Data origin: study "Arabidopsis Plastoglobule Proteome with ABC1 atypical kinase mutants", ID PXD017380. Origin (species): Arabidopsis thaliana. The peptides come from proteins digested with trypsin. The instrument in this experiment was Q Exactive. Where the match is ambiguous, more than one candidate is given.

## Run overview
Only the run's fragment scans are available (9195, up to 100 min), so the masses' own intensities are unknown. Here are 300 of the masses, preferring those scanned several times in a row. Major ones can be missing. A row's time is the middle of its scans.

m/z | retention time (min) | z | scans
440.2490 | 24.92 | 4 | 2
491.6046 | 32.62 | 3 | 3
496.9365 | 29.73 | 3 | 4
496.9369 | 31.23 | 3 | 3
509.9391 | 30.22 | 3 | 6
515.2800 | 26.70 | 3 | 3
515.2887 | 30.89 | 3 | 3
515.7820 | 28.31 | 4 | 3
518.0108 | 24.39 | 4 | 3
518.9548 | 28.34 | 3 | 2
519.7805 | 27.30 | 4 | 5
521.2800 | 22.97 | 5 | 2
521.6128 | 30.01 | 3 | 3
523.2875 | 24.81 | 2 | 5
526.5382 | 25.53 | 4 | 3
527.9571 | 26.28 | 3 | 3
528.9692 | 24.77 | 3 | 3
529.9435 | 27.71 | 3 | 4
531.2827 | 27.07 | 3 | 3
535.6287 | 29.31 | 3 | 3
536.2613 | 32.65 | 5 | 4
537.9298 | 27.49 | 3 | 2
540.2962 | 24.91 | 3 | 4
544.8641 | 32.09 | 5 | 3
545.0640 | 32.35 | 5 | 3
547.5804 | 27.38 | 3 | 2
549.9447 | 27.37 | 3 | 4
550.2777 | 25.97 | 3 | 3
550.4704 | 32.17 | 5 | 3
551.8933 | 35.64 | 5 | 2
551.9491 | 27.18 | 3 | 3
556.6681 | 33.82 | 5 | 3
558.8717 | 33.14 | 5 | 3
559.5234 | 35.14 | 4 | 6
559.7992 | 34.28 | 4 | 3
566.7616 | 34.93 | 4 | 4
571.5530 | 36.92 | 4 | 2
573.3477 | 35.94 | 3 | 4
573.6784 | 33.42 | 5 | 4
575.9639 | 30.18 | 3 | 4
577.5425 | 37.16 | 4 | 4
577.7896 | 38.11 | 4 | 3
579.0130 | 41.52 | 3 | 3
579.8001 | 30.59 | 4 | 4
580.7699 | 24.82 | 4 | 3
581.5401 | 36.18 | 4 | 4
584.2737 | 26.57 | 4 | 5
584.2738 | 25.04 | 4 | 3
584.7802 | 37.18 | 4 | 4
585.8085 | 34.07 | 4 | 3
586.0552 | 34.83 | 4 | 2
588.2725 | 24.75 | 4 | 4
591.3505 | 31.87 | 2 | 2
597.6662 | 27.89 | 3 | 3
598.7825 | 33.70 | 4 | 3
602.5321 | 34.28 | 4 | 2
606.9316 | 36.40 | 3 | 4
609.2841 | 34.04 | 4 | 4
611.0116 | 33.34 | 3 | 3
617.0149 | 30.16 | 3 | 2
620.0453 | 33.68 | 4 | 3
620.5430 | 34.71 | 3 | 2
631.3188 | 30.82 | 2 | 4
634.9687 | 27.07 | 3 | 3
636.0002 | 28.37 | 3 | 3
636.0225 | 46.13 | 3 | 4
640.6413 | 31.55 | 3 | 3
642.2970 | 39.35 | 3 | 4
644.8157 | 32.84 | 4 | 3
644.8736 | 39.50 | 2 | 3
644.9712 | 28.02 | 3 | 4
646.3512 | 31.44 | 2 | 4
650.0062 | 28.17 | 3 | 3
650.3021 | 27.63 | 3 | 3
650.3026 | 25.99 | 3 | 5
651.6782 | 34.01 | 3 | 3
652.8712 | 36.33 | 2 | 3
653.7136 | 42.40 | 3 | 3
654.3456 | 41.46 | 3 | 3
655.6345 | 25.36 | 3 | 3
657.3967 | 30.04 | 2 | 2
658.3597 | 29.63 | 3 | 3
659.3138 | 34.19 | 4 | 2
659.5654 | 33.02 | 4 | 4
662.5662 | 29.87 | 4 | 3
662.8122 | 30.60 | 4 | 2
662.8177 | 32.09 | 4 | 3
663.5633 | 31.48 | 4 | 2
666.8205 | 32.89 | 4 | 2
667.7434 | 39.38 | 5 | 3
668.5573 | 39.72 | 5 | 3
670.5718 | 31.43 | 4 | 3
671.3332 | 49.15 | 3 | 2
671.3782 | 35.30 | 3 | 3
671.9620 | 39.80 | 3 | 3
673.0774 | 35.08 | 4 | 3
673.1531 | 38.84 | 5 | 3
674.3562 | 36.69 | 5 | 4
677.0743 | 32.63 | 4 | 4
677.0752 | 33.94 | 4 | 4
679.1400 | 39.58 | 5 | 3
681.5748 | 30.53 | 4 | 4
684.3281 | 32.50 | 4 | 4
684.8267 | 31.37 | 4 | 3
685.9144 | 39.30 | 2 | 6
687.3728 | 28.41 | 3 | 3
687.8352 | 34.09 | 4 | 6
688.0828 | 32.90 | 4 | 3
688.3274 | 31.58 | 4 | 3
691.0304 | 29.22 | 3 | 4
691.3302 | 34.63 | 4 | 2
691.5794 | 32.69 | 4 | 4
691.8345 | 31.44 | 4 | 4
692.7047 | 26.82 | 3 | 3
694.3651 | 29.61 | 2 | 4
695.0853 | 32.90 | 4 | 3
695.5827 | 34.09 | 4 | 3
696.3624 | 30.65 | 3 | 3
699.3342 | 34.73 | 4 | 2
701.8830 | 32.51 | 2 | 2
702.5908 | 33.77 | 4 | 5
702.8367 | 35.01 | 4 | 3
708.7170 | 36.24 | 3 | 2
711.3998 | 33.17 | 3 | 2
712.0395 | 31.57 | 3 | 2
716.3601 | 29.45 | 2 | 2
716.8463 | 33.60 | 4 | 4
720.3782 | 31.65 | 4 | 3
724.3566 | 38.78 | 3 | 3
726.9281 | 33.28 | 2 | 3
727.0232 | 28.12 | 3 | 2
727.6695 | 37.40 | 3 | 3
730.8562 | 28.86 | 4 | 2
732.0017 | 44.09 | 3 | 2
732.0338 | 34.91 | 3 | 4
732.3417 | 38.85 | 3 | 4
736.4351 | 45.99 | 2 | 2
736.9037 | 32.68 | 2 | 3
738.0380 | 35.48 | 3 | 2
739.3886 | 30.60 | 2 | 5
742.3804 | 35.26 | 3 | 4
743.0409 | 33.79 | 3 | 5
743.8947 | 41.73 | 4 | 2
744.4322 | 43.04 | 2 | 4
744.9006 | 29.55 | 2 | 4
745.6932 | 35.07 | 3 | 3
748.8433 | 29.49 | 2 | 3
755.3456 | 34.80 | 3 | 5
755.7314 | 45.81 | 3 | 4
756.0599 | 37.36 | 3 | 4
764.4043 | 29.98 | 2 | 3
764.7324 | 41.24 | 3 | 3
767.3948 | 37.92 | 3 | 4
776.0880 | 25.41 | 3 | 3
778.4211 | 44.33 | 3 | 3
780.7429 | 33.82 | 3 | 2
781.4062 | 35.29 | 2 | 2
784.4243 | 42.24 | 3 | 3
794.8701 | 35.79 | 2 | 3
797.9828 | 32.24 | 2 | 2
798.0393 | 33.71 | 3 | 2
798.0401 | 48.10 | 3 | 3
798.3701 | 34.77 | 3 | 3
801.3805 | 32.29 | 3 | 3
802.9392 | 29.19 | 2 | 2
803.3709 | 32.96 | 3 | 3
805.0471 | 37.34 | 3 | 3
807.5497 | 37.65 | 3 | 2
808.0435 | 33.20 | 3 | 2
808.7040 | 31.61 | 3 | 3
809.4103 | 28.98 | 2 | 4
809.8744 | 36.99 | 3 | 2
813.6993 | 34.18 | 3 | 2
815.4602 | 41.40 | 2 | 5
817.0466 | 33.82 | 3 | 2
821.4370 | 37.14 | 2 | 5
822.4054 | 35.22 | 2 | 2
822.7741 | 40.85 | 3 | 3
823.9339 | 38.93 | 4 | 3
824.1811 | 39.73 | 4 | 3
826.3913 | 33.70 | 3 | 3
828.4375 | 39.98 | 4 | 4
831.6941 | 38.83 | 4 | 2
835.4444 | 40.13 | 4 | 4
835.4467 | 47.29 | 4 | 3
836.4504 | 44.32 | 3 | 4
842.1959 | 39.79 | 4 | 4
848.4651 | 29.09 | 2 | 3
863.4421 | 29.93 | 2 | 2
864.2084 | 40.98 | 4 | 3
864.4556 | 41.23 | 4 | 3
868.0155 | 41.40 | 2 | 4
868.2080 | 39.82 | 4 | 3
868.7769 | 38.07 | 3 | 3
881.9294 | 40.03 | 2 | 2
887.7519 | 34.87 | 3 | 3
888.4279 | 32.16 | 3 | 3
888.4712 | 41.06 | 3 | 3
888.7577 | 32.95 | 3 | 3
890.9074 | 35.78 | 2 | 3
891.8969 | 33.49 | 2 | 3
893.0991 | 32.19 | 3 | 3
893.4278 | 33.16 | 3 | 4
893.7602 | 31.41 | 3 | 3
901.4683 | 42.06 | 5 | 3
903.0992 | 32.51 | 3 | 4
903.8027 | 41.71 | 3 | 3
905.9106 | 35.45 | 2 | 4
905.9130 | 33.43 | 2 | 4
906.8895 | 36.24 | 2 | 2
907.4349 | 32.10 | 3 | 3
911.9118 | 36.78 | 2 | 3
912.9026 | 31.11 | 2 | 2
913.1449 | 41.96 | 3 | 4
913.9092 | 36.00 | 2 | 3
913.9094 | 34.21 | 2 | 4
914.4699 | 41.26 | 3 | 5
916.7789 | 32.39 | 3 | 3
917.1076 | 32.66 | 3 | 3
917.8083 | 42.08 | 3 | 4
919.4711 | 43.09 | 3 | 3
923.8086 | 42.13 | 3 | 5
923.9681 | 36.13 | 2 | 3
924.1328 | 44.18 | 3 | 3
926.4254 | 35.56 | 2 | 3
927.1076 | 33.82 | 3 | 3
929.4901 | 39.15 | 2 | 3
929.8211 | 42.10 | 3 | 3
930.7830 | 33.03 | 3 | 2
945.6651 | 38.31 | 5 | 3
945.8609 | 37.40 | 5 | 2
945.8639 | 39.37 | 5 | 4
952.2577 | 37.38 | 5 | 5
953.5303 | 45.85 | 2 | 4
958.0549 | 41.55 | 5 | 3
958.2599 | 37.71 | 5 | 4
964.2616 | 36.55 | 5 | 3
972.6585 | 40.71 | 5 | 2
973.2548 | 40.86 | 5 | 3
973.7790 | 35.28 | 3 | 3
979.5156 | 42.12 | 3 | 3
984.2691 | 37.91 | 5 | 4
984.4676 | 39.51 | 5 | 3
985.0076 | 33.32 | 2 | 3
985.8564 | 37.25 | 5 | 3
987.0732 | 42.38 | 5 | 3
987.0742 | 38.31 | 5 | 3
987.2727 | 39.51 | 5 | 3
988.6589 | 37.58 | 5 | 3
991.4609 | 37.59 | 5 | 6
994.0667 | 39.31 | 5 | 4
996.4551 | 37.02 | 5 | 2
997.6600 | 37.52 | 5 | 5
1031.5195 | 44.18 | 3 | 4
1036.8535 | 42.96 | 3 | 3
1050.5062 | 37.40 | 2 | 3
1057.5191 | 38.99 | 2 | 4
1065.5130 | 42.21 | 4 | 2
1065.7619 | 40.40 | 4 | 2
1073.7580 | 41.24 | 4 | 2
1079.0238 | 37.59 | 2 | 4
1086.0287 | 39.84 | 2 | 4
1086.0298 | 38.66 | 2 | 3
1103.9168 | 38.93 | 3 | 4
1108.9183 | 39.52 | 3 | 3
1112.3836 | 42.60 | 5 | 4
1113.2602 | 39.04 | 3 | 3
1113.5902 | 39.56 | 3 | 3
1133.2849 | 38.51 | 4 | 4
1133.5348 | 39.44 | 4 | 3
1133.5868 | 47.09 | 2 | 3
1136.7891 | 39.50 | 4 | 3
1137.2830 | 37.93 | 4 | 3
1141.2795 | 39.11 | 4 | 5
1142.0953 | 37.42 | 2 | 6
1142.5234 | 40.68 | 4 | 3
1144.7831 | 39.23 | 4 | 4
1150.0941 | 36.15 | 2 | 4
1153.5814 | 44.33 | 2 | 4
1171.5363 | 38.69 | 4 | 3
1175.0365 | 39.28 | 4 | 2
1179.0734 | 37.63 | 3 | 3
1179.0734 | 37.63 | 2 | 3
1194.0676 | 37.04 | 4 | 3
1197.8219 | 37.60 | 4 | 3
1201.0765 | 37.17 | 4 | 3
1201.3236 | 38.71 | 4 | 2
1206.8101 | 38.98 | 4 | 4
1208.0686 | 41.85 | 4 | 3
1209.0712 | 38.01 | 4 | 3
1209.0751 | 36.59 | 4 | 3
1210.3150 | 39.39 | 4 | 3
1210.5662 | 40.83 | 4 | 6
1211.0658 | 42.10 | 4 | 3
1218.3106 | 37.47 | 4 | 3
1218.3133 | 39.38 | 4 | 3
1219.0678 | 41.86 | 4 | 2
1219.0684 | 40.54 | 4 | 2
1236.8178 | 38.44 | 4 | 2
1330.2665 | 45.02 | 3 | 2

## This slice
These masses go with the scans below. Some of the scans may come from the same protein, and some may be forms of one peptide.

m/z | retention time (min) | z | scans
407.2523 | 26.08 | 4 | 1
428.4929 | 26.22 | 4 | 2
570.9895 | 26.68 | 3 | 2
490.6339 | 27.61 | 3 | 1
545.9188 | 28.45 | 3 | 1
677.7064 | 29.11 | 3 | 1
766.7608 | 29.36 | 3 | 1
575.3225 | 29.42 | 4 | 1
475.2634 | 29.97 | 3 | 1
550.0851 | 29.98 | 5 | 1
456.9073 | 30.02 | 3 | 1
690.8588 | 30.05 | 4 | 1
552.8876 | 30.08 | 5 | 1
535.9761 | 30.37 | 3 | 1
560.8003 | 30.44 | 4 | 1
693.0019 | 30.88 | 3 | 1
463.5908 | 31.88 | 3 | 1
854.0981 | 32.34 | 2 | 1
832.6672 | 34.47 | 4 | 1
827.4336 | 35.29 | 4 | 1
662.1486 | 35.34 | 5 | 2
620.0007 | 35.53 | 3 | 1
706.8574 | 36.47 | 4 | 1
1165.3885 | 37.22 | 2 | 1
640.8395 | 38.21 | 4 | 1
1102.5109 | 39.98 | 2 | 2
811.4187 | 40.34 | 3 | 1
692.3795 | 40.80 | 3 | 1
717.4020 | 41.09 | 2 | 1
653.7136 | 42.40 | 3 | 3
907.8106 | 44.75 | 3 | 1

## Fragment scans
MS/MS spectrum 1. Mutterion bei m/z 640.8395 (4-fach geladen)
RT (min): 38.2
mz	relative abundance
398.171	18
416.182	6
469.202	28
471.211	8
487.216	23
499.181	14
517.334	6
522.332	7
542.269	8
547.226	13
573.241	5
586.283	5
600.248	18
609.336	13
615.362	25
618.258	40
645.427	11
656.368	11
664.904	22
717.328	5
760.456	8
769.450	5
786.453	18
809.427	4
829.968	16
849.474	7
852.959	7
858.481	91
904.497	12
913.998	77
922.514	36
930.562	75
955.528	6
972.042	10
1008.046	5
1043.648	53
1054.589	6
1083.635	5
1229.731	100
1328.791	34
Possible identities: {"MSAEGAAVQGSGWVWLGLDKELKK": "99%"}
From: Superoxide dismutase [Mn] 1, mitochondrial (MSD1, O81235)
Fragment matches: 517.33 y4 | 522.33 y9^2+ | 547.23 b6 | 600.25 b7-H2O | 615.36 y10^2+ | 618.26 b7 | 645.43 y5 | 664.90 y11^2+ | 717.33 b8 | 760.46 y6 | 786.45 y13^2+ | 829.97 y14^2+ | 849.47 y15-H2O^2+ | 858.48 y15^2+ | 914.00 y16-NH3^2+ | 922.51 y16^2+ | 930.56 y8 | 972.04 y17^2+ | 1043.65 y9 | 1229.73 y10 | 1328.79 y11

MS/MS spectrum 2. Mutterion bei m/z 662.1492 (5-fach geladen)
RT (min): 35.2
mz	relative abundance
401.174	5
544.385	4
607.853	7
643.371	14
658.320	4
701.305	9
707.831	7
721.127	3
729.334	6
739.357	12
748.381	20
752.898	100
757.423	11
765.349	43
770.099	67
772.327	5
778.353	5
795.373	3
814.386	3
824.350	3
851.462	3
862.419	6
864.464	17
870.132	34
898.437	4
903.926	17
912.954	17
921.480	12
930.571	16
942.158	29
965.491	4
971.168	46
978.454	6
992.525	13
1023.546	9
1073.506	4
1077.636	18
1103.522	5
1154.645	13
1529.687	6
Possible identities: {"NLAPSSEGGGEPPKGSLGSAIDAHFGSLEGLVKK": "90%"}
From: Superoxide dismutase [Mn] 1, mitochondrial (MSD1, O81235)
Fragment matches: 544.39 y5 | 607.85 y11^2+ | 643.37 y12^2+ | 757.42 y14^2+ | 770.10 y23^3+ | 795.37 b9-H2O | 870.13 y27^3+ | 930.57 y9 | 942.16 y29^3+ | 971.17 y30^3+ | 1077.64 y10 | 1154.65 y23^2+

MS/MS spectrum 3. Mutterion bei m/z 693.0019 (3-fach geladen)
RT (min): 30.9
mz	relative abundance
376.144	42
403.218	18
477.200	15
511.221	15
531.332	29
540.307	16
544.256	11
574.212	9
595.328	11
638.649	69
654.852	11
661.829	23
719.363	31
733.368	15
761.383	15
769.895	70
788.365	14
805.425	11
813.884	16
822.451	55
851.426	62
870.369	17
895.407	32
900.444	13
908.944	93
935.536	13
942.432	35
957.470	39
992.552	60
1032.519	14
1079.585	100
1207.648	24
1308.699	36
Possible identities: {"YPDYTETQSGLQYKDLR": "99%"}
From: Peptidyl-prolyl cis-trans isomerase FKBP19, chloroplastic (FKBP19, Q9LYR5)
Fragment matches: 403.22 y6-NH3^2+ | 477.20 int. PDYT | 531.33 y4 | 595.33 y10-H2O^2+ | 638.65 y16^3+ | 654.85 y11^2+ | 719.36 y12^2+ | 761.38 y13-NH3^2+ | 769.90 y13^2+ | 805.43 y6-NH3 | 822.45 y6 | 851.43 y14^2+ | 895.41 b15^2+ | 900.44 y15-NH3^2+ | 908.94 y15^2+ | 935.54 y7 | 957.47 y16^2+ | 992.55 y8 | 1079.59 y9 | 1207.65 y10 | 1308.70 y11

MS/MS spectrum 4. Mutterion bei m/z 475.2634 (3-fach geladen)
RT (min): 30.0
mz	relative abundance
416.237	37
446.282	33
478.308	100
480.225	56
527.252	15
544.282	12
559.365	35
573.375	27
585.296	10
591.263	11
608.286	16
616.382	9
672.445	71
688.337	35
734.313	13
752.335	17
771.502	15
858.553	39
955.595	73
Possible identities: {"GFKLILGSQSM(+15.99)AR": "90%"}
From: Maf-like protein (At5g66550, A0A1P8BDL4)
Fragment matches: 446.28 b4 | 480.23 y4 | 559.37 b5 | 591.26 y5-NH3 | 608.29 y5 | 672.45 b6 | 688.34 y7-CH4SO | 734.31 y7-H2O | 752.34 y7

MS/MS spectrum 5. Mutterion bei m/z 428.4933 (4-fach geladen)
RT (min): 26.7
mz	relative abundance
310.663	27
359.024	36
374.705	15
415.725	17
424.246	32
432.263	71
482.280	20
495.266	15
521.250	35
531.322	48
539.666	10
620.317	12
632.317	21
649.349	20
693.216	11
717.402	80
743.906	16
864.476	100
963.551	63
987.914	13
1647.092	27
Possible identities: {"KPTANHVVFWVEKR": "90%"}
From: DUF2996 family protein (AXX17_At2g03080, A0A178VV90)
Fragment matches: 374.71 b7^2+ | 415.73 b8-NH3^2+ | 424.25 b8^2+ | 432.26 y3 | 482.28 y7^2+ | 495.27 b5-NH3 | 521.25 int. PTANH | 531.32 y4 | 620.32 int. PTANHV | 632.32 b6-NH3 | 649.35 b6 | 717.40 y5 | 864.48 y6 | 963.55 y7

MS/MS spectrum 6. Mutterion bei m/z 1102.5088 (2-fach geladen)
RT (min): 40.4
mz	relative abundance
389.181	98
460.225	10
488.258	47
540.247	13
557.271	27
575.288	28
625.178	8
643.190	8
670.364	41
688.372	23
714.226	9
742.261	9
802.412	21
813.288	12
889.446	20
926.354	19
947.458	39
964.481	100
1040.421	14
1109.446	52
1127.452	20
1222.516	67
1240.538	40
Possible identities: no reliable match

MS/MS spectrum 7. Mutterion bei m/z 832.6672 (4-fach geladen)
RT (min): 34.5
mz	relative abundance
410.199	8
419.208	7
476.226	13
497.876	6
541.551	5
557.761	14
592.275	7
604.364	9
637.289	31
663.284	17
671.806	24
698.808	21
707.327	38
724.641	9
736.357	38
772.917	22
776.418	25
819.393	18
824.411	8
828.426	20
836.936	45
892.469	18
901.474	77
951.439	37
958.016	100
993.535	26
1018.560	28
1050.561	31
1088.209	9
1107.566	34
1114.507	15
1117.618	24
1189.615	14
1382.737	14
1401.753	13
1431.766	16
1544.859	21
Possible identities: {"HHQAYVTNYNNALEQLDQAVNKGDASTVVK": "99%"}
From: Superoxide dismutase [Mn] 1, mitochondrial (MSD1, O81235)
Fragment matches: 410.20 b7-H2O^2+ | 419.21 b7^2+ | 476.23 b8^2+ | 557.76 b9^2+ | 604.36 y6 | 637.29 b5 | 663.28 b11-NH3^2+ | 671.81 b11^2+ | 698.81 b12-NH3^2+ | 707.33 b12^2+ | 736.36 b6 | 772.92 y15^2+ | 776.42 y8 | 819.39 b7-H2O | 828.43 y16-NH3^2+ | 836.94 y16^2+ | 892.47 y17-H2O^2+ | 901.47 y17^2+ | 951.44 b8 | 958.02 y18^2+ | 993.54 y19^2+ | 1018.56 y10 | 1050.56 y20^2+ | 1107.57 y21^2+ | 1114.51 b9 | 1117.62 y11 | 1431.77 y14 | 1544.86 y15

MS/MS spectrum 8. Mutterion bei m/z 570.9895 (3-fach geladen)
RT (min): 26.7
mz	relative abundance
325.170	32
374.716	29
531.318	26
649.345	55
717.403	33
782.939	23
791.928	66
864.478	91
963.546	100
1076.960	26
Same neutral mass as scan 5, in a different charge state and at about the same time. Shared peaks include that scan's b6, y4, y5, y6 and y7.
Possible identities: {"KPTANHVVFWVEKR": "90%"}
From: DUF2996 family protein (AXX17_At2g03080, A0A178VV90)
Fragment matches: 325.17 b6^2+ | 374.72 b7^2+ | 531.32 y4 | 649.35 b6 | 717.40 y5 | 791.93 y13^2+ | 864.48 y6 | 963.55 y7

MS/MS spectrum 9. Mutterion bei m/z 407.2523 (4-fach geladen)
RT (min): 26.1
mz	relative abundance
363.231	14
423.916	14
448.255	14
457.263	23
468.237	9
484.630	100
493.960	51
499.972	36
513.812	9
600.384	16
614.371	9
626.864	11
Possible identities: {"RRGIEITSLSRPIK": "70%", "anything else": "30%"}
From: ADP-ribosyl cyclase/cyclic ADP-ribose hydrolase (B7U881), if the peptide is right
Fragment matches: 363.23 b6^2+ | 423.92 b11^3+ | 448.26 b8-H2O^2+ | 457.26 b8^2+ | 493.96 b13^3+ | 513.81 b9^2+ | 600.38 y5 | 626.86 b11-NH3^2+

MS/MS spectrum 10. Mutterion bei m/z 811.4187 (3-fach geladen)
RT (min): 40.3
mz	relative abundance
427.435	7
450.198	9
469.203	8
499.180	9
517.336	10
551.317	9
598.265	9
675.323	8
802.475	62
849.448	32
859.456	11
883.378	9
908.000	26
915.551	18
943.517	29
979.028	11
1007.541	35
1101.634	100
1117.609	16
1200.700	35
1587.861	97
Compared with scan 1, this peptide measures about 128.09 Da lighter. Moved by the same mass, divided by the ion's charge: scan 1's y5 to 517.34 (y4 here), y8 to 802.48 (y7 here), y9 to 915.55 (y8 here), y10 to 1101.63 (y9 here), y10^2+ to 551.32 (y9^2+ here).
Possible identities: {"MSAEGAAVQGSGWVWLGLDKELK": "90%"}
From: Superoxide dismutase [Mn] 1, mitochondrial (MSD1, O81235)
Fragment matches: 517.34 y4 | 551.32 y9^2+ | 802.48 y7 | 849.45 y15-H2O^2+ | 908.00 y16^2+ | 915.55 y8 | 943.52 y17^2+ | 979.03 y18^2+ | 1007.54 y19^2+ | 1101.63 y9 | 1200.70 y10 | 1587.86 y14

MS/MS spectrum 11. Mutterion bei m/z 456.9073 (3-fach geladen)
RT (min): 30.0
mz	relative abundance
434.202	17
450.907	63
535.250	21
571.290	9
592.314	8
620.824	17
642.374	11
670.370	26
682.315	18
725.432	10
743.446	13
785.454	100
Possible identities: {"QGVRFVFTDGSR": "90%"}
From: Phosphoglucomutase, chloroplastic (PGMP, Q9SCY0)
Fragment matches: 434.20 y4 | 450.91 precursor-H2O^3+ | 535.25 y5 | 592.31 y10^2+ | 620.82 y11^2+ | 670.37 b6-NH3 | 682.32 y6

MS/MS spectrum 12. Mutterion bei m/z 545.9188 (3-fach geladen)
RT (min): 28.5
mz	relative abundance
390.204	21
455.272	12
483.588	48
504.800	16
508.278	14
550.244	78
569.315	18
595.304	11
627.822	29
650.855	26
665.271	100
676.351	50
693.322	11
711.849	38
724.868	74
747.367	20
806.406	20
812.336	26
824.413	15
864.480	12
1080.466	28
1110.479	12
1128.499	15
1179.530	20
Possible identities: {"LAWHSAGTFDC(+57.02)QSR": "90%"}
From: L-ascorbate peroxidase 1, cytosolic (APX1, Q05431)
Fragment matches: 508.28 b4 | 550.24 y4 | 595.30 b5 | 665.27 y5 | 806.41 b8-H2O | 812.34 y6 | 824.41 b8 | 1110.48 y10-H2O | 1128.50 y10

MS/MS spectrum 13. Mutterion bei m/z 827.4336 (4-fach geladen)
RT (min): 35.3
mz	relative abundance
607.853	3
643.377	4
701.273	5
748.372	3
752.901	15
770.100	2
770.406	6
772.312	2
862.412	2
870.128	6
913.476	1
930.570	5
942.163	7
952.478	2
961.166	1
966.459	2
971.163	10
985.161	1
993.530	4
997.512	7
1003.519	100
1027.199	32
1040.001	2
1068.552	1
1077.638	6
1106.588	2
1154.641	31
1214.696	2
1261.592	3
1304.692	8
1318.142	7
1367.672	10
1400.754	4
The same neutral mass as scan 2, at another charge and at about the same time. The peaks in common include that scan's y10, y11^2+, y12^2+, y23^2+, y23^3+, y27^3+, y29^3+ and y30^3+.
Possible identities: {"NLAPSSEGGGEPPKGSLGSAIDAHFGSLEGLVKK": "90%"}
From: Superoxide dismutase [Mn] 1, mitochondrial (MSD1, O81235)
Fragment matches: 607.85 y11^2+ | 643.38 y12^2+ | 770.10 y23^3+ | 870.13 y27^3+ | 930.57 y9 | 942.16 y29^3+ | 971.16 y30^3+ | 993.53 y20^2+ | 1003.52 y31^3+ | 1027.20 y32^3+ | 1077.64 y10 | 1154.64 y23^2+ | 1214.70 y11 | 1304.69 y27^2+ | 1400.75 y13

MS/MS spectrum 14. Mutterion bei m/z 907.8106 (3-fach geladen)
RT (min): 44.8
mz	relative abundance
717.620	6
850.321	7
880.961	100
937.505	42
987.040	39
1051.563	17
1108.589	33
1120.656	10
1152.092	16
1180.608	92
Possible identities: {"FTLGSNEVIPAFEEAVSGMALGGIRR": "90%"}
From: Peptidyl-prolyl cis-trans isomerase FKBP19, chloroplastic (FKBP19, Q9LYR5)
Fragment matches: 880.96 y17^2+ | 937.51 y18^2+ | 987.04 y19^2+ | 1051.56 y20^2+ | 1108.59 y21^2+ | 1152.09 y22^2+ | 1180.61 y23^2+

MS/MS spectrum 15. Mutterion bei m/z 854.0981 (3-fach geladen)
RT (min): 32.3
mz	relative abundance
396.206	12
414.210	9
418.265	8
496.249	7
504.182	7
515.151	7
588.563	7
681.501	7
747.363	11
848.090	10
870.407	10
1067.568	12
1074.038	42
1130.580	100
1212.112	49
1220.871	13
Possible identities: {"HYISSTAERDGYLYTINASTLGK": "60%", "anything else": "40%"}
From: PsbP domain-containing protein 5, chloroplastic (PPD5, P82715), if the peptide is right
Fragment matches: 396.21 b3-H2O | 414.21 b3 | 418.27 y4 | 747.36 b13^2+ | 848.09 precursor-H2O^3+ | 870.41 b15-H2O^2+ | 1067.57 y10 | 1074.04 y20^2+ | 1130.58 y21^2+ | 1212.11 y22^2+

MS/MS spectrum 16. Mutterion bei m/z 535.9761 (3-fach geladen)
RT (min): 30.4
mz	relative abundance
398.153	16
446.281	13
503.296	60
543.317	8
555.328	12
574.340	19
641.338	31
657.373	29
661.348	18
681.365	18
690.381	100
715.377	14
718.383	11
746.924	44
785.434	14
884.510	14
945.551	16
Possible identities: {"IIFRLSGTGSAGATVR": "90%"}
From: Phosphoglucomutase, chloroplastic (PGMP, Q9SCY0)
Fragment matches: 446.28 y4 | 503.30 y5 | 543.32 b11-H2O^2+ | 574.34 y6 | 681.37 y14-H2O^2+ | 690.38 y14^2+ | 718.38 y8 | 746.92 y15^2+ | 945.55 b9

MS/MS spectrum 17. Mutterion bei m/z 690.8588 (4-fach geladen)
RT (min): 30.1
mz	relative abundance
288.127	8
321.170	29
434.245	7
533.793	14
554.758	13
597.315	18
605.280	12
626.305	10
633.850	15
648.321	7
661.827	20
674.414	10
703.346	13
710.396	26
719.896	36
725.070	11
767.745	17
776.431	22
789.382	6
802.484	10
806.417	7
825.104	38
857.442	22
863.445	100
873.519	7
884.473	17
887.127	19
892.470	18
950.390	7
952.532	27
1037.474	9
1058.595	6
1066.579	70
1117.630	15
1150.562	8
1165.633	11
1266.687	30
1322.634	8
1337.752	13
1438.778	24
Possible identities: {"TADGDEGGKHQLITATVNGGKLYIC(+71.04)K": "75%", "anything else": "25%"}
From: Oxygen-evolving enhancer protein 2-1, chloroplastic (PSBP1, Q42029) (or a close relative), if the peptide is right
Fragment matches: 434.25 y3 | 533.79 y9^2+ | 597.32 y4 | 605.28 b12^2+ | 633.85 y11^2+ | 661.83 b13^2+ | 703.35 b14-H2O^2+ | 710.40 y5 | 719.90 y13^2+ | 767.75 y21^3+ | 776.43 y14^2+ | 789.38 b16-H2O^2+ | 825.10 y23^3+ | 863.45 y24^3+ | 887.13 y25^3+ | 950.39 b10-H2O | 952.53 y8 | 1066.58 y9 | 1165.63 y10 | 1266.69 y11 | 1322.63 b13 | 1438.78 y13

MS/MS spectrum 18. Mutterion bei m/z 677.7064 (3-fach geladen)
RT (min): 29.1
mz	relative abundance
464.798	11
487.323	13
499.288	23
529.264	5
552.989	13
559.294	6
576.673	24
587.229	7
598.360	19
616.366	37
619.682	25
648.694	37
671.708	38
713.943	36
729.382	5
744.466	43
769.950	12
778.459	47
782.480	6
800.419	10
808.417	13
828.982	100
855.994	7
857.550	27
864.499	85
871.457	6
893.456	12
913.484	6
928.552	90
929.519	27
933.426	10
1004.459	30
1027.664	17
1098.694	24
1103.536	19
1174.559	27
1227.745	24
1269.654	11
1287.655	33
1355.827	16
Possible identities: {"SSEATEAKEAVAIKEAVAVK": "99%"}
From: hypothetical protein (AT9943_LOCUS759, A0A5S9TFP6)
Fragment matches: 464.80 y9^2+ | 487.32 y5 | 576.67 y17^3+ | 587.23 b6-H2O | 598.36 y6-H2O | 616.37 y6 | 619.68 y18^3+ | 648.69 y19^3+ | 671.71 precursor-H2O^3+ | 713.94 y14^2+ | 744.47 y7 | 769.95 y15-NH3^2+ | 778.46 y15^2+ | 808.42 b16^2+ | 828.98 y16^2+ | 855.99 y17-NH3^2+ | 857.55 y8 | 864.50 y17^2+ | 893.46 b18^2+ | 933.43 b9 | 1004.46 b10 | 1027.66 y10 | 1098.69 y11 | 1103.54 b11 | 1174.56 b12 | 1227.75 y12 | 1269.65 b13-H2O | 1287.66 b13 | 1355.83 y13

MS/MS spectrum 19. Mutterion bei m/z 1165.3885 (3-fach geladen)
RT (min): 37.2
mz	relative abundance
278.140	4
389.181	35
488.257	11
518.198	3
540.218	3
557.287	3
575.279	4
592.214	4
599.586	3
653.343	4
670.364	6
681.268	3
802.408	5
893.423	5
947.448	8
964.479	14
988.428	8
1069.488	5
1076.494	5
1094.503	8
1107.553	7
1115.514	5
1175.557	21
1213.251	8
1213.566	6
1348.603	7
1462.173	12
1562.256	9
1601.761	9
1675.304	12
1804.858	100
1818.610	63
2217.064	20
Possible identities: no confident match

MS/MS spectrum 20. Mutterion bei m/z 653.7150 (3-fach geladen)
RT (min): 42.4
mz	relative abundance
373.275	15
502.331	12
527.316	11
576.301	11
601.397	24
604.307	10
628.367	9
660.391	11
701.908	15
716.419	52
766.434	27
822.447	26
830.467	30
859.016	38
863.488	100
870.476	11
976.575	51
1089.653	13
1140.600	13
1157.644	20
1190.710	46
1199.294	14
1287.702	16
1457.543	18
Possible identities: {"NQGLIDKTLLFDVELLK": "99%"}
From: Peptidyl-prolyl cis-trans isomerase FKBP19, chloroplastic (FKBP19, Q9LYR5)
Fragment matches: 373.28 y3 | 502.33 y4 | 601.40 y5 | 716.42 y6 | 859.02 y15^2+ | 863.49 y7 | 870.48 b8 | 976.58 y8 | 1089.65 y9 | 1190.71 y10

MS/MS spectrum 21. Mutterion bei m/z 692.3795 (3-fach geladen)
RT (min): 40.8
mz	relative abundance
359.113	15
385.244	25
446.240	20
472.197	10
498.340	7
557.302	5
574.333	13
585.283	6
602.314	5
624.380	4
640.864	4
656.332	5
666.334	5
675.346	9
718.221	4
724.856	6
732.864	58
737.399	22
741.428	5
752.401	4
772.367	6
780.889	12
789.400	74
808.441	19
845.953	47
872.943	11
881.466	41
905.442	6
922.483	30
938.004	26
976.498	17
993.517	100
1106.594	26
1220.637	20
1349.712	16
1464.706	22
Possible identities: {"SLLALLDENIANAYKGNQK": "99%"}
From: Dimethylallyl, adenosine tRNA methylthiotransferase (At1g62780, Q8VY70)
Fragment matches: 385.24 b4 | 446.24 y4 | 498.34 b5 | 557.30 y5-NH3 | 574.33 y5 | 602.31 y11-NH3^2+ | 666.33 y12-H2O^2+ | 675.35 y12^2+ | 732.86 y13^2+ | 737.40 y6 | 780.89 y14-NH3^2+ | 789.40 y14^2+ | 808.44 y7 | 845.95 y15^2+ | 872.94 y16-NH3^2+ | 881.47 y16^2+ | 905.44 y8-NH3 | 922.48 y8 | 938.00 y17^2+ | 976.50 y9-NH3 | 993.52 y9 | 1106.59 y10 | 1220.64 y11 | 1349.71 y12 | 1464.71 y13

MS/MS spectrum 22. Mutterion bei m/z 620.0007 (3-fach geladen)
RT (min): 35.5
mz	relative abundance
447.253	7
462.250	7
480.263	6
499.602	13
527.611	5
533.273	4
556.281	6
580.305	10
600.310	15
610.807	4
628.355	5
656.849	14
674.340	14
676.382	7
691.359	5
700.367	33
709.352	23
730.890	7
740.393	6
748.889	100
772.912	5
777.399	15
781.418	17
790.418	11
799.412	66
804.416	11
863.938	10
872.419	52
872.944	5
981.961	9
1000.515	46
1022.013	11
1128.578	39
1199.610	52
Possible identities: {"LFTPSLAQKYEELYR": "99%"}
From: Monodehydroascorbate reductase, chloroplastic/mitochondrial (MDAR5, P92947)
Fragment matches: 556.28 y8-NH3^2+ | 580.31 y4 | 600.31 y9^2+ | 656.85 y10^2+ | 691.36 y11-H2O^2+ | 700.37 y11^2+ | 709.35 y5 | 748.89 y12^2+ | 790.42 y13-H2O^2+ | 799.41 y13^2+ | 863.94 y14-H2O^2+ | 872.42 y6 | 872.94 y14^2+ | 1000.52 y7 | 1128.58 y8 | 1199.61 y9

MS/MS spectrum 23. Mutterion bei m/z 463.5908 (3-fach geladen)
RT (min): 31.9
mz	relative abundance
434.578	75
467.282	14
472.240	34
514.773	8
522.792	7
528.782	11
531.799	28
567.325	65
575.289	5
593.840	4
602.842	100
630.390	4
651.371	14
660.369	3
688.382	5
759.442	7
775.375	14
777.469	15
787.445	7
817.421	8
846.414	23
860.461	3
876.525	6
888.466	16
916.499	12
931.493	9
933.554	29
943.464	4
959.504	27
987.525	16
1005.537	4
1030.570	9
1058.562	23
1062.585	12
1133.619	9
Possible identities: {"SPAAEGVFRDIVK": "99%"}
From: ADP-ribosyl cyclase/cyclic ADP-ribose hydrolase (B7U881)
Fragment matches: 434.58 y12^3+ | 467.28 y8^2+ | 522.79 y9-H2O^2+ | 531.80 y9^2+ | 567.33 y10^2+ | 593.84 y11-H2O^2+ | 602.84 y11^2+ | 630.39 y5 | 651.37 y12^2+ | 759.44 y6-H2O | 777.47 y6 | 876.53 y7 | 933.55 y8 | 1062.59 y9 | 1133.62 y10

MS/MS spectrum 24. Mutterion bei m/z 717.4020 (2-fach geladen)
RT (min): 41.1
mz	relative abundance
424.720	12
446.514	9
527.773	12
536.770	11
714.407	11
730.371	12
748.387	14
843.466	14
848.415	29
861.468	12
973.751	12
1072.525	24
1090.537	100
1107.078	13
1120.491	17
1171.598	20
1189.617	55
Possible identities: {"ELTEKFINDVLL": "90%"}
From: Maf-like protein (At5g66550, A0A1P8BDL4)
Fragment matches: 536.77 b9-H2O^2+ | 730.37 b6-H2O | 748.39 b6 | 843.47 b7-H2O | 861.47 b7 | 1072.53 b9-H2O | 1090.54 b9 | 1171.60 b10-H2O | 1189.62 b10

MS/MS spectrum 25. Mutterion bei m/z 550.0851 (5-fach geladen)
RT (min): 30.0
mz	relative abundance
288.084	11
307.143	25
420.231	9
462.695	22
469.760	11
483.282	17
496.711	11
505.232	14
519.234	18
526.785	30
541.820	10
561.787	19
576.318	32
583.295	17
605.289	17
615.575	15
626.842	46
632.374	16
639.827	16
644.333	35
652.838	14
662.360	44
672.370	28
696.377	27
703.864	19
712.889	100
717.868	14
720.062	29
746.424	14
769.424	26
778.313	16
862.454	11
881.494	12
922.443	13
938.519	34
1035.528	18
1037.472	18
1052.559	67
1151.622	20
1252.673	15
Possible identities: {"TADGDEGGKHQLITATVNGGKLYIC(+57.02)K": "99%"}
From: Oxygen-evolving enhancer protein 2-1, chloroplastic (PSBP1, Q42029) (or a close relative)
Fragment matches: 288.08 int. DGD | 307.14 y2 | 420.23 y3 | 469.76 y8^2+ | 526.79 y9^2+ | 576.32 y10^2+ | 583.30 y4 | 605.29 b12^2+ | 626.84 y11^2+ | 662.36 y12^2+ | 696.38 y5 | 703.86 y13-H2O^2+ | 712.89 y13^2+ | 720.06 y20^3+ | 769.42 y14^2+ | 881.49 y7 | 938.52 y8 | 1035.53 y9-NH3 | 1052.56 y9 | 1151.62 y10 | 1252.67 y11

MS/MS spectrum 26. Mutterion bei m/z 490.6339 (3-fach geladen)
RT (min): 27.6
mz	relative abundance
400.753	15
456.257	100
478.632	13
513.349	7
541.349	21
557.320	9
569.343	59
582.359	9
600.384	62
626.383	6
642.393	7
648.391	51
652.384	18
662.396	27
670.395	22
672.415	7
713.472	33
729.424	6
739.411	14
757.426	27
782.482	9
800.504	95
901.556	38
Possible identities: {"RGIEITSLSRPIK": "99%"}
From: ADP-ribosyl cyclase/cyclic ADP-ribose hydrolase (B7U881)
Fragment matches: 400.75 y7^2+ | 456.26 b4 | 513.35 y4 | 541.35 a5 | 557.32 b10^2+ | 569.34 b5 | 600.38 y5 | 642.39 a6 | 648.39 y12-H2O^2+ | 652.38 b6-H2O | 662.40 b12^2+ | 670.40 b6 | 713.47 y6 | 729.42 a7 | 739.41 b7-H2O | 757.43 b7 | 782.48 y7-H2O | 800.50 y7 | 901.56 y8

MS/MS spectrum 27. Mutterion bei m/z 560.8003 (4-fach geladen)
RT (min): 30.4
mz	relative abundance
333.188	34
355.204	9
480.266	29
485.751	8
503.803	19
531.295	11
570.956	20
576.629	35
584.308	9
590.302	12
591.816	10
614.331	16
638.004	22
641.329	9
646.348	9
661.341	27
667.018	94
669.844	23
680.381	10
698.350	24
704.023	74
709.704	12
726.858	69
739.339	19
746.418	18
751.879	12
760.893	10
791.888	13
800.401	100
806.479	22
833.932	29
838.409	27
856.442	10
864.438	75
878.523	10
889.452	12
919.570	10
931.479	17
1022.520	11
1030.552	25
Possible identities: {"LQSAIKFNGGGHVNHSIFWK": "99%"}
From: Superoxide dismutase [Mn] 1, mitochondrial (MSD1, O81235)
Fragment matches: 333.19 y2 | 480.27 y3 | 576.63 y15^3+ | 584.31 y9^2+ | 614.33 y16^3+ | 638.00 y17^3+ | 641.33 y11^2+ | 646.35 b13-H2O^2+ | 667.02 y18^3+ | 669.84 y12^2+ | 680.38 y5 | 709.70 y19^3+ | 726.86 y13^2+ | 791.89 y14-NH3^2+ | 800.40 y14^2+ | 864.44 y15^2+ | 931.48 y7 | 1030.55 y8

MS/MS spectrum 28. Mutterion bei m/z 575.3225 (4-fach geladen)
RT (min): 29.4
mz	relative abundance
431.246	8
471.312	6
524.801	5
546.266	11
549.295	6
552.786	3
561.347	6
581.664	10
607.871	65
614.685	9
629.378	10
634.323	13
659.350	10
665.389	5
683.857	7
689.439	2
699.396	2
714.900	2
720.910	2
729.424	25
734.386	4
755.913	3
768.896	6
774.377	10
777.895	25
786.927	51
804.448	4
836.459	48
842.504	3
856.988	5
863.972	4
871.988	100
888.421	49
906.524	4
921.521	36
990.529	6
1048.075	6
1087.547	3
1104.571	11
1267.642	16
Possible identities: {"NVGSVVAVDQDPKTRYPVVVR": "90%"}
From: Photosystem I reaction center subunit IV A, chloroplastic (PSAE1, Q9S831) (or a close relative)
Fragment matches: 581.66 y15^3+ | 607.87 y10^2+ | 614.69 y16^3+ | 665.39 y11^2+ | 720.91 y12-NH3^2+ | 729.42 y12^2+ | 786.93 y13^2+ | 836.46 y14^2+ | 871.99 y15^2+ | 921.52 y16^2+

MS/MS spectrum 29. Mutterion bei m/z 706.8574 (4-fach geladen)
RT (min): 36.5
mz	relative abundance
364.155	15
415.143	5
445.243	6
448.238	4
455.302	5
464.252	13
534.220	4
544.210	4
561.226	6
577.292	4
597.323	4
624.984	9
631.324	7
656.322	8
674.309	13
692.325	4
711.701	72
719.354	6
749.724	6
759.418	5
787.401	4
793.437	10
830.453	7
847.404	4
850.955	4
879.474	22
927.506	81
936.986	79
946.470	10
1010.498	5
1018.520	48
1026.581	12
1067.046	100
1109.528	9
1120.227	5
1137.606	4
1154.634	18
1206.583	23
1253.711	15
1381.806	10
Possible identities: {"TNTDFLPYN(+0.98)GDGFKVQVPAKWNPSK": "99%"}
From: Oxygen-evolving enhancer protein 2-1, chloroplastic (PSBP1, Q42029)
Fragment matches: 364.16 int. TDF | 415.14 b4-NH3 | 445.24 y4 | 455.30 int. KVQV | 464.25 y8^2+ | 561.23 b5-H2O | 624.98 y17^3+ | 631.32 y5 | 674.31 b6-H2O | 692.33 b6 | 711.70 y19^3+ | 759.42 y6 | 793.44 y14^2+ | 830.45 y7 | 850.96 y15^2+ | 879.47 y16^2+ | 927.51 y8 | 936.99 y17^2+ | 1018.52 y18^2+ | 1026.58 y9 | 1067.05 y19^2+ | 1137.61 y10-NH3 | 1154.63 y10 | 1253.71 y11 | 1381.81 y12

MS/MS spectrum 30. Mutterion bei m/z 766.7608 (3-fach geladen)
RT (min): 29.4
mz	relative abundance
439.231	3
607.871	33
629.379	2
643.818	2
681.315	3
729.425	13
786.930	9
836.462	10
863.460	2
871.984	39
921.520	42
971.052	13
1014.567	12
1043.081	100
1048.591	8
The same neutral mass as scan 28, at another charge and at about the same time. Shared peaks include scan 28's y10^2+, y12^2+, y13^2+, y14^2+, y15^2+ and y16^2+.
Possible identities: {"NVGSVVAVDQDPKTRYPVVVR": "90%"}
From: Photosystem I reaction center subunit IV A, chloroplastic (PSAE1, Q9S831) (or a close relative)
Fragment matches: 439.23 b5-H2O | 607.87 y10^2+ | 729.43 y12^2+ | 786.93 y13^2+ | 836.46 y14^2+ | 863.46 y15-NH3^2+ | 871.98 y15^2+ | 921.52 y16^2+ | 971.05 y17^2+ | 1014.57 y18^2+ | 1043.08 y19^2+

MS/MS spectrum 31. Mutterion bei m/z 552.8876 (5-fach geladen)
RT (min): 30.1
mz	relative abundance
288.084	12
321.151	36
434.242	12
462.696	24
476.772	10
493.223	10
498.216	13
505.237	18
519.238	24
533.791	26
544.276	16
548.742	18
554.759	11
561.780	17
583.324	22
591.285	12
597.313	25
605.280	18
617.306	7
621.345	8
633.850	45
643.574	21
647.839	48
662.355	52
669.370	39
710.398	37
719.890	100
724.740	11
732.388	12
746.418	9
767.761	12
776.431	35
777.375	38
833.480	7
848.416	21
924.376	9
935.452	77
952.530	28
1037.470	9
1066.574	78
Relative to scan 25, the neutral mass is about 14.01 Da heavier. Recurring here: scan 25's b12^2+. Moved by the same mass, divided by the ion's charge: that scan's y3 to 434.24, y4 to 597.31, y5 to 710.40, y8 to 952.53, y8^2+ to 476.77.
Possible identities: {"TADGDEGGKHQLITATVNGGKLYIC(+71.04)K": "70%", "anything else": "30%"}
From: Oxygen-evolving enhancer protein 2-1, chloroplastic (PSBP1, Q42029) (or a close relative), if the peptide is right
Fragment matches: 288.08 int. DGD | 434.24 y3 | 476.77 y8^2+ | 533.79 y9^2+ | 548.74 b11^2+ | 583.32 y10^2+ | 597.31 y4 | 605.28 b12^2+ | 633.85 y11^2+ | 669.37 y12^2+ | 710.40 y5 | 719.89 y13^2+ | 724.74 y20^3+ | 767.76 y21^3+ | 776.43 y14^2+ | 952.53 y8 | 1066.57 y9

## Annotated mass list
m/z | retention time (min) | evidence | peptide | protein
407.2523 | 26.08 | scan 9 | RRGIEITSLSRPIK (uncertain) | ADP-ribosyl cyclase/cyclic ADP-ribose hydrolase (B7U881), if the peptide is right
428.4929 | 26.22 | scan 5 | KPTANHVVFWVEKR | DUF2996 family protein (A0A178VV90)
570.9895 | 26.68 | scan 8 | KPTANHVVFWVEKR | DUF2996 family protein (A0A178VV90)
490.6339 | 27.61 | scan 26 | RGIEITSLSRPIK | ADP-ribosyl cyclase/cyclic ADP-ribose hydrolase (B7U881)
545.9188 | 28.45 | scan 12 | LAWHSAGTFDC(+57.02)QSR | APX1
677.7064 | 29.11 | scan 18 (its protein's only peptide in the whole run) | SSEATEAKEAVAIKEAVAVK | hypothetical protein (A0A5S9TFP6) (rests on one peptide)
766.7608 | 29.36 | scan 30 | NVGSVVAVDQDPKTRYPVVVR | PSAE1 (or a close relative)
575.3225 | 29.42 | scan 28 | NVGSVVAVDQDPKTRYPVVVR | PSAE1 (or a close relative)
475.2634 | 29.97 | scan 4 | GFKLILGSQSM(+15.99)AR | Maf-like protein (A0A1P8BDL4)
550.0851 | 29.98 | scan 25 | TADGDEGGKHQLITATVNGGKLYIC(+57.02)K | PSBP1 (or a close relative)
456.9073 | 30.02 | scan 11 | QGVRFVFTDGSR | PGMP
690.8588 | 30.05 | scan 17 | TADGDEGGKHQLITATVNGGKLYIC(+71.04)K (uncertain) | PSBP1 (or a close relative), if the peptide is right
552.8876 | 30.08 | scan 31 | TADGDEGGKHQLITATVNGGKLYIC(+71.04)K (uncertain) | PSBP1 (or a close relative), if the peptide is right
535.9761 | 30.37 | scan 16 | IIFRLSGTGSAGATVR | PGMP
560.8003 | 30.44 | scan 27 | LQSAIKFNGGGHVNHSIFWK | MSD1
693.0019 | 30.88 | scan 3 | YPDYTETQSGLQYKDLR | FKBP19
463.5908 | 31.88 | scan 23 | SPAAEGVFRDIVK | ADP-ribosyl cyclase/cyclic ADP-ribose hydrolase (B7U881)
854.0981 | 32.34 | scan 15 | HYISSTAERDGYLYTINASTLGK (uncertain) | PPD5, if the peptide is right
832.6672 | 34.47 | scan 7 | HHQAYVTNYNNALEQLDQAVNKGDASTVVK | MSD1
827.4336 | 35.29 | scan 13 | NLAPSSEGGGEPPKGSLGSAIDAHFGSLEGLVKK | MSD1
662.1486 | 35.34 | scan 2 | NLAPSSEGGGEPPKGSLGSAIDAHFGSLEGLVKK | MSD1
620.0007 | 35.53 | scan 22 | LFTPSLAQKYEELYR | MDAR5
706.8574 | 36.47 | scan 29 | TNTDFLPYN(+0.98)GDGFKVQVPAKWNPSK | PSBP1
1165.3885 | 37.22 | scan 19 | not assigned | -
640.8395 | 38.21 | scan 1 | MSAEGAAVQGSGWVWLGLDKELKK | MSD1
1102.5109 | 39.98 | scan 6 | not assigned | -
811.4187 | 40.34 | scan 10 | MSAEGAAVQGSGWVWLGLDKELK | MSD1
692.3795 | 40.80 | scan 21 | SLLALLDENIANAYKGNQK | Dimethylallyl, adenosine tRNA methylthiotransferase (Q8VY70)
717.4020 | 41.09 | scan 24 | ELTEKFINDVLL | Maf-like protein (A0A1P8BDL4)
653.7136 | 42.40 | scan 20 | NQGLIDKTLLFDVELLK | FKBP19
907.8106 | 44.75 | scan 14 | FTLGSNEVIPAFEEAVSGMALGGIRR | FKBP19

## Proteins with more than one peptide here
- Scans 1, 2, 7, 10, 13 and 27: 5 peptides of Superoxide dismutase [Mn] 1, mitochondrial (MSD1, O81235). These scans cover residues 59-166 of its 231 residues.
- Scans 3, 14 and 20: 3 peptides of Peptidyl-prolyl cis-trans isomerase FKBP19, chloroplastic (FKBP19, Q9LYR5). These scans cover residues 109-125, 175-200 and 236-252 of its 256 residues.
- Scans 4 and 24: 2 peptides of Maf-like protein (At5g66550, A0A1P8BDL4). These scans cover residues 40-52 and 227-238 of its 238 residues.
- Scans 11 and 16: 2 peptides of Phosphoglucomutase, chloroplastic (PGMP, Q9SCY0). These scans cover residues 549-576 of its 623 residues.
- Scans 23 and 26: 2 peptides of ADP-ribosyl cyclase/cyclic ADP-ribose hydrolase (B7U881). These scans cover residues 28-40 and 75-87 of its 1093 residues. Scan 9 may belong here too.
- Scans 25 and 29: 2 peptides of Oxygen-evolving enhancer protein 2-1, chloroplastic (PSBP1, Q42029). These scans cover residues 91-115 and 212-237 of its 263 residues. 1 of the peptides could also come from a close relative. Scans 17 and 31 may belong here too.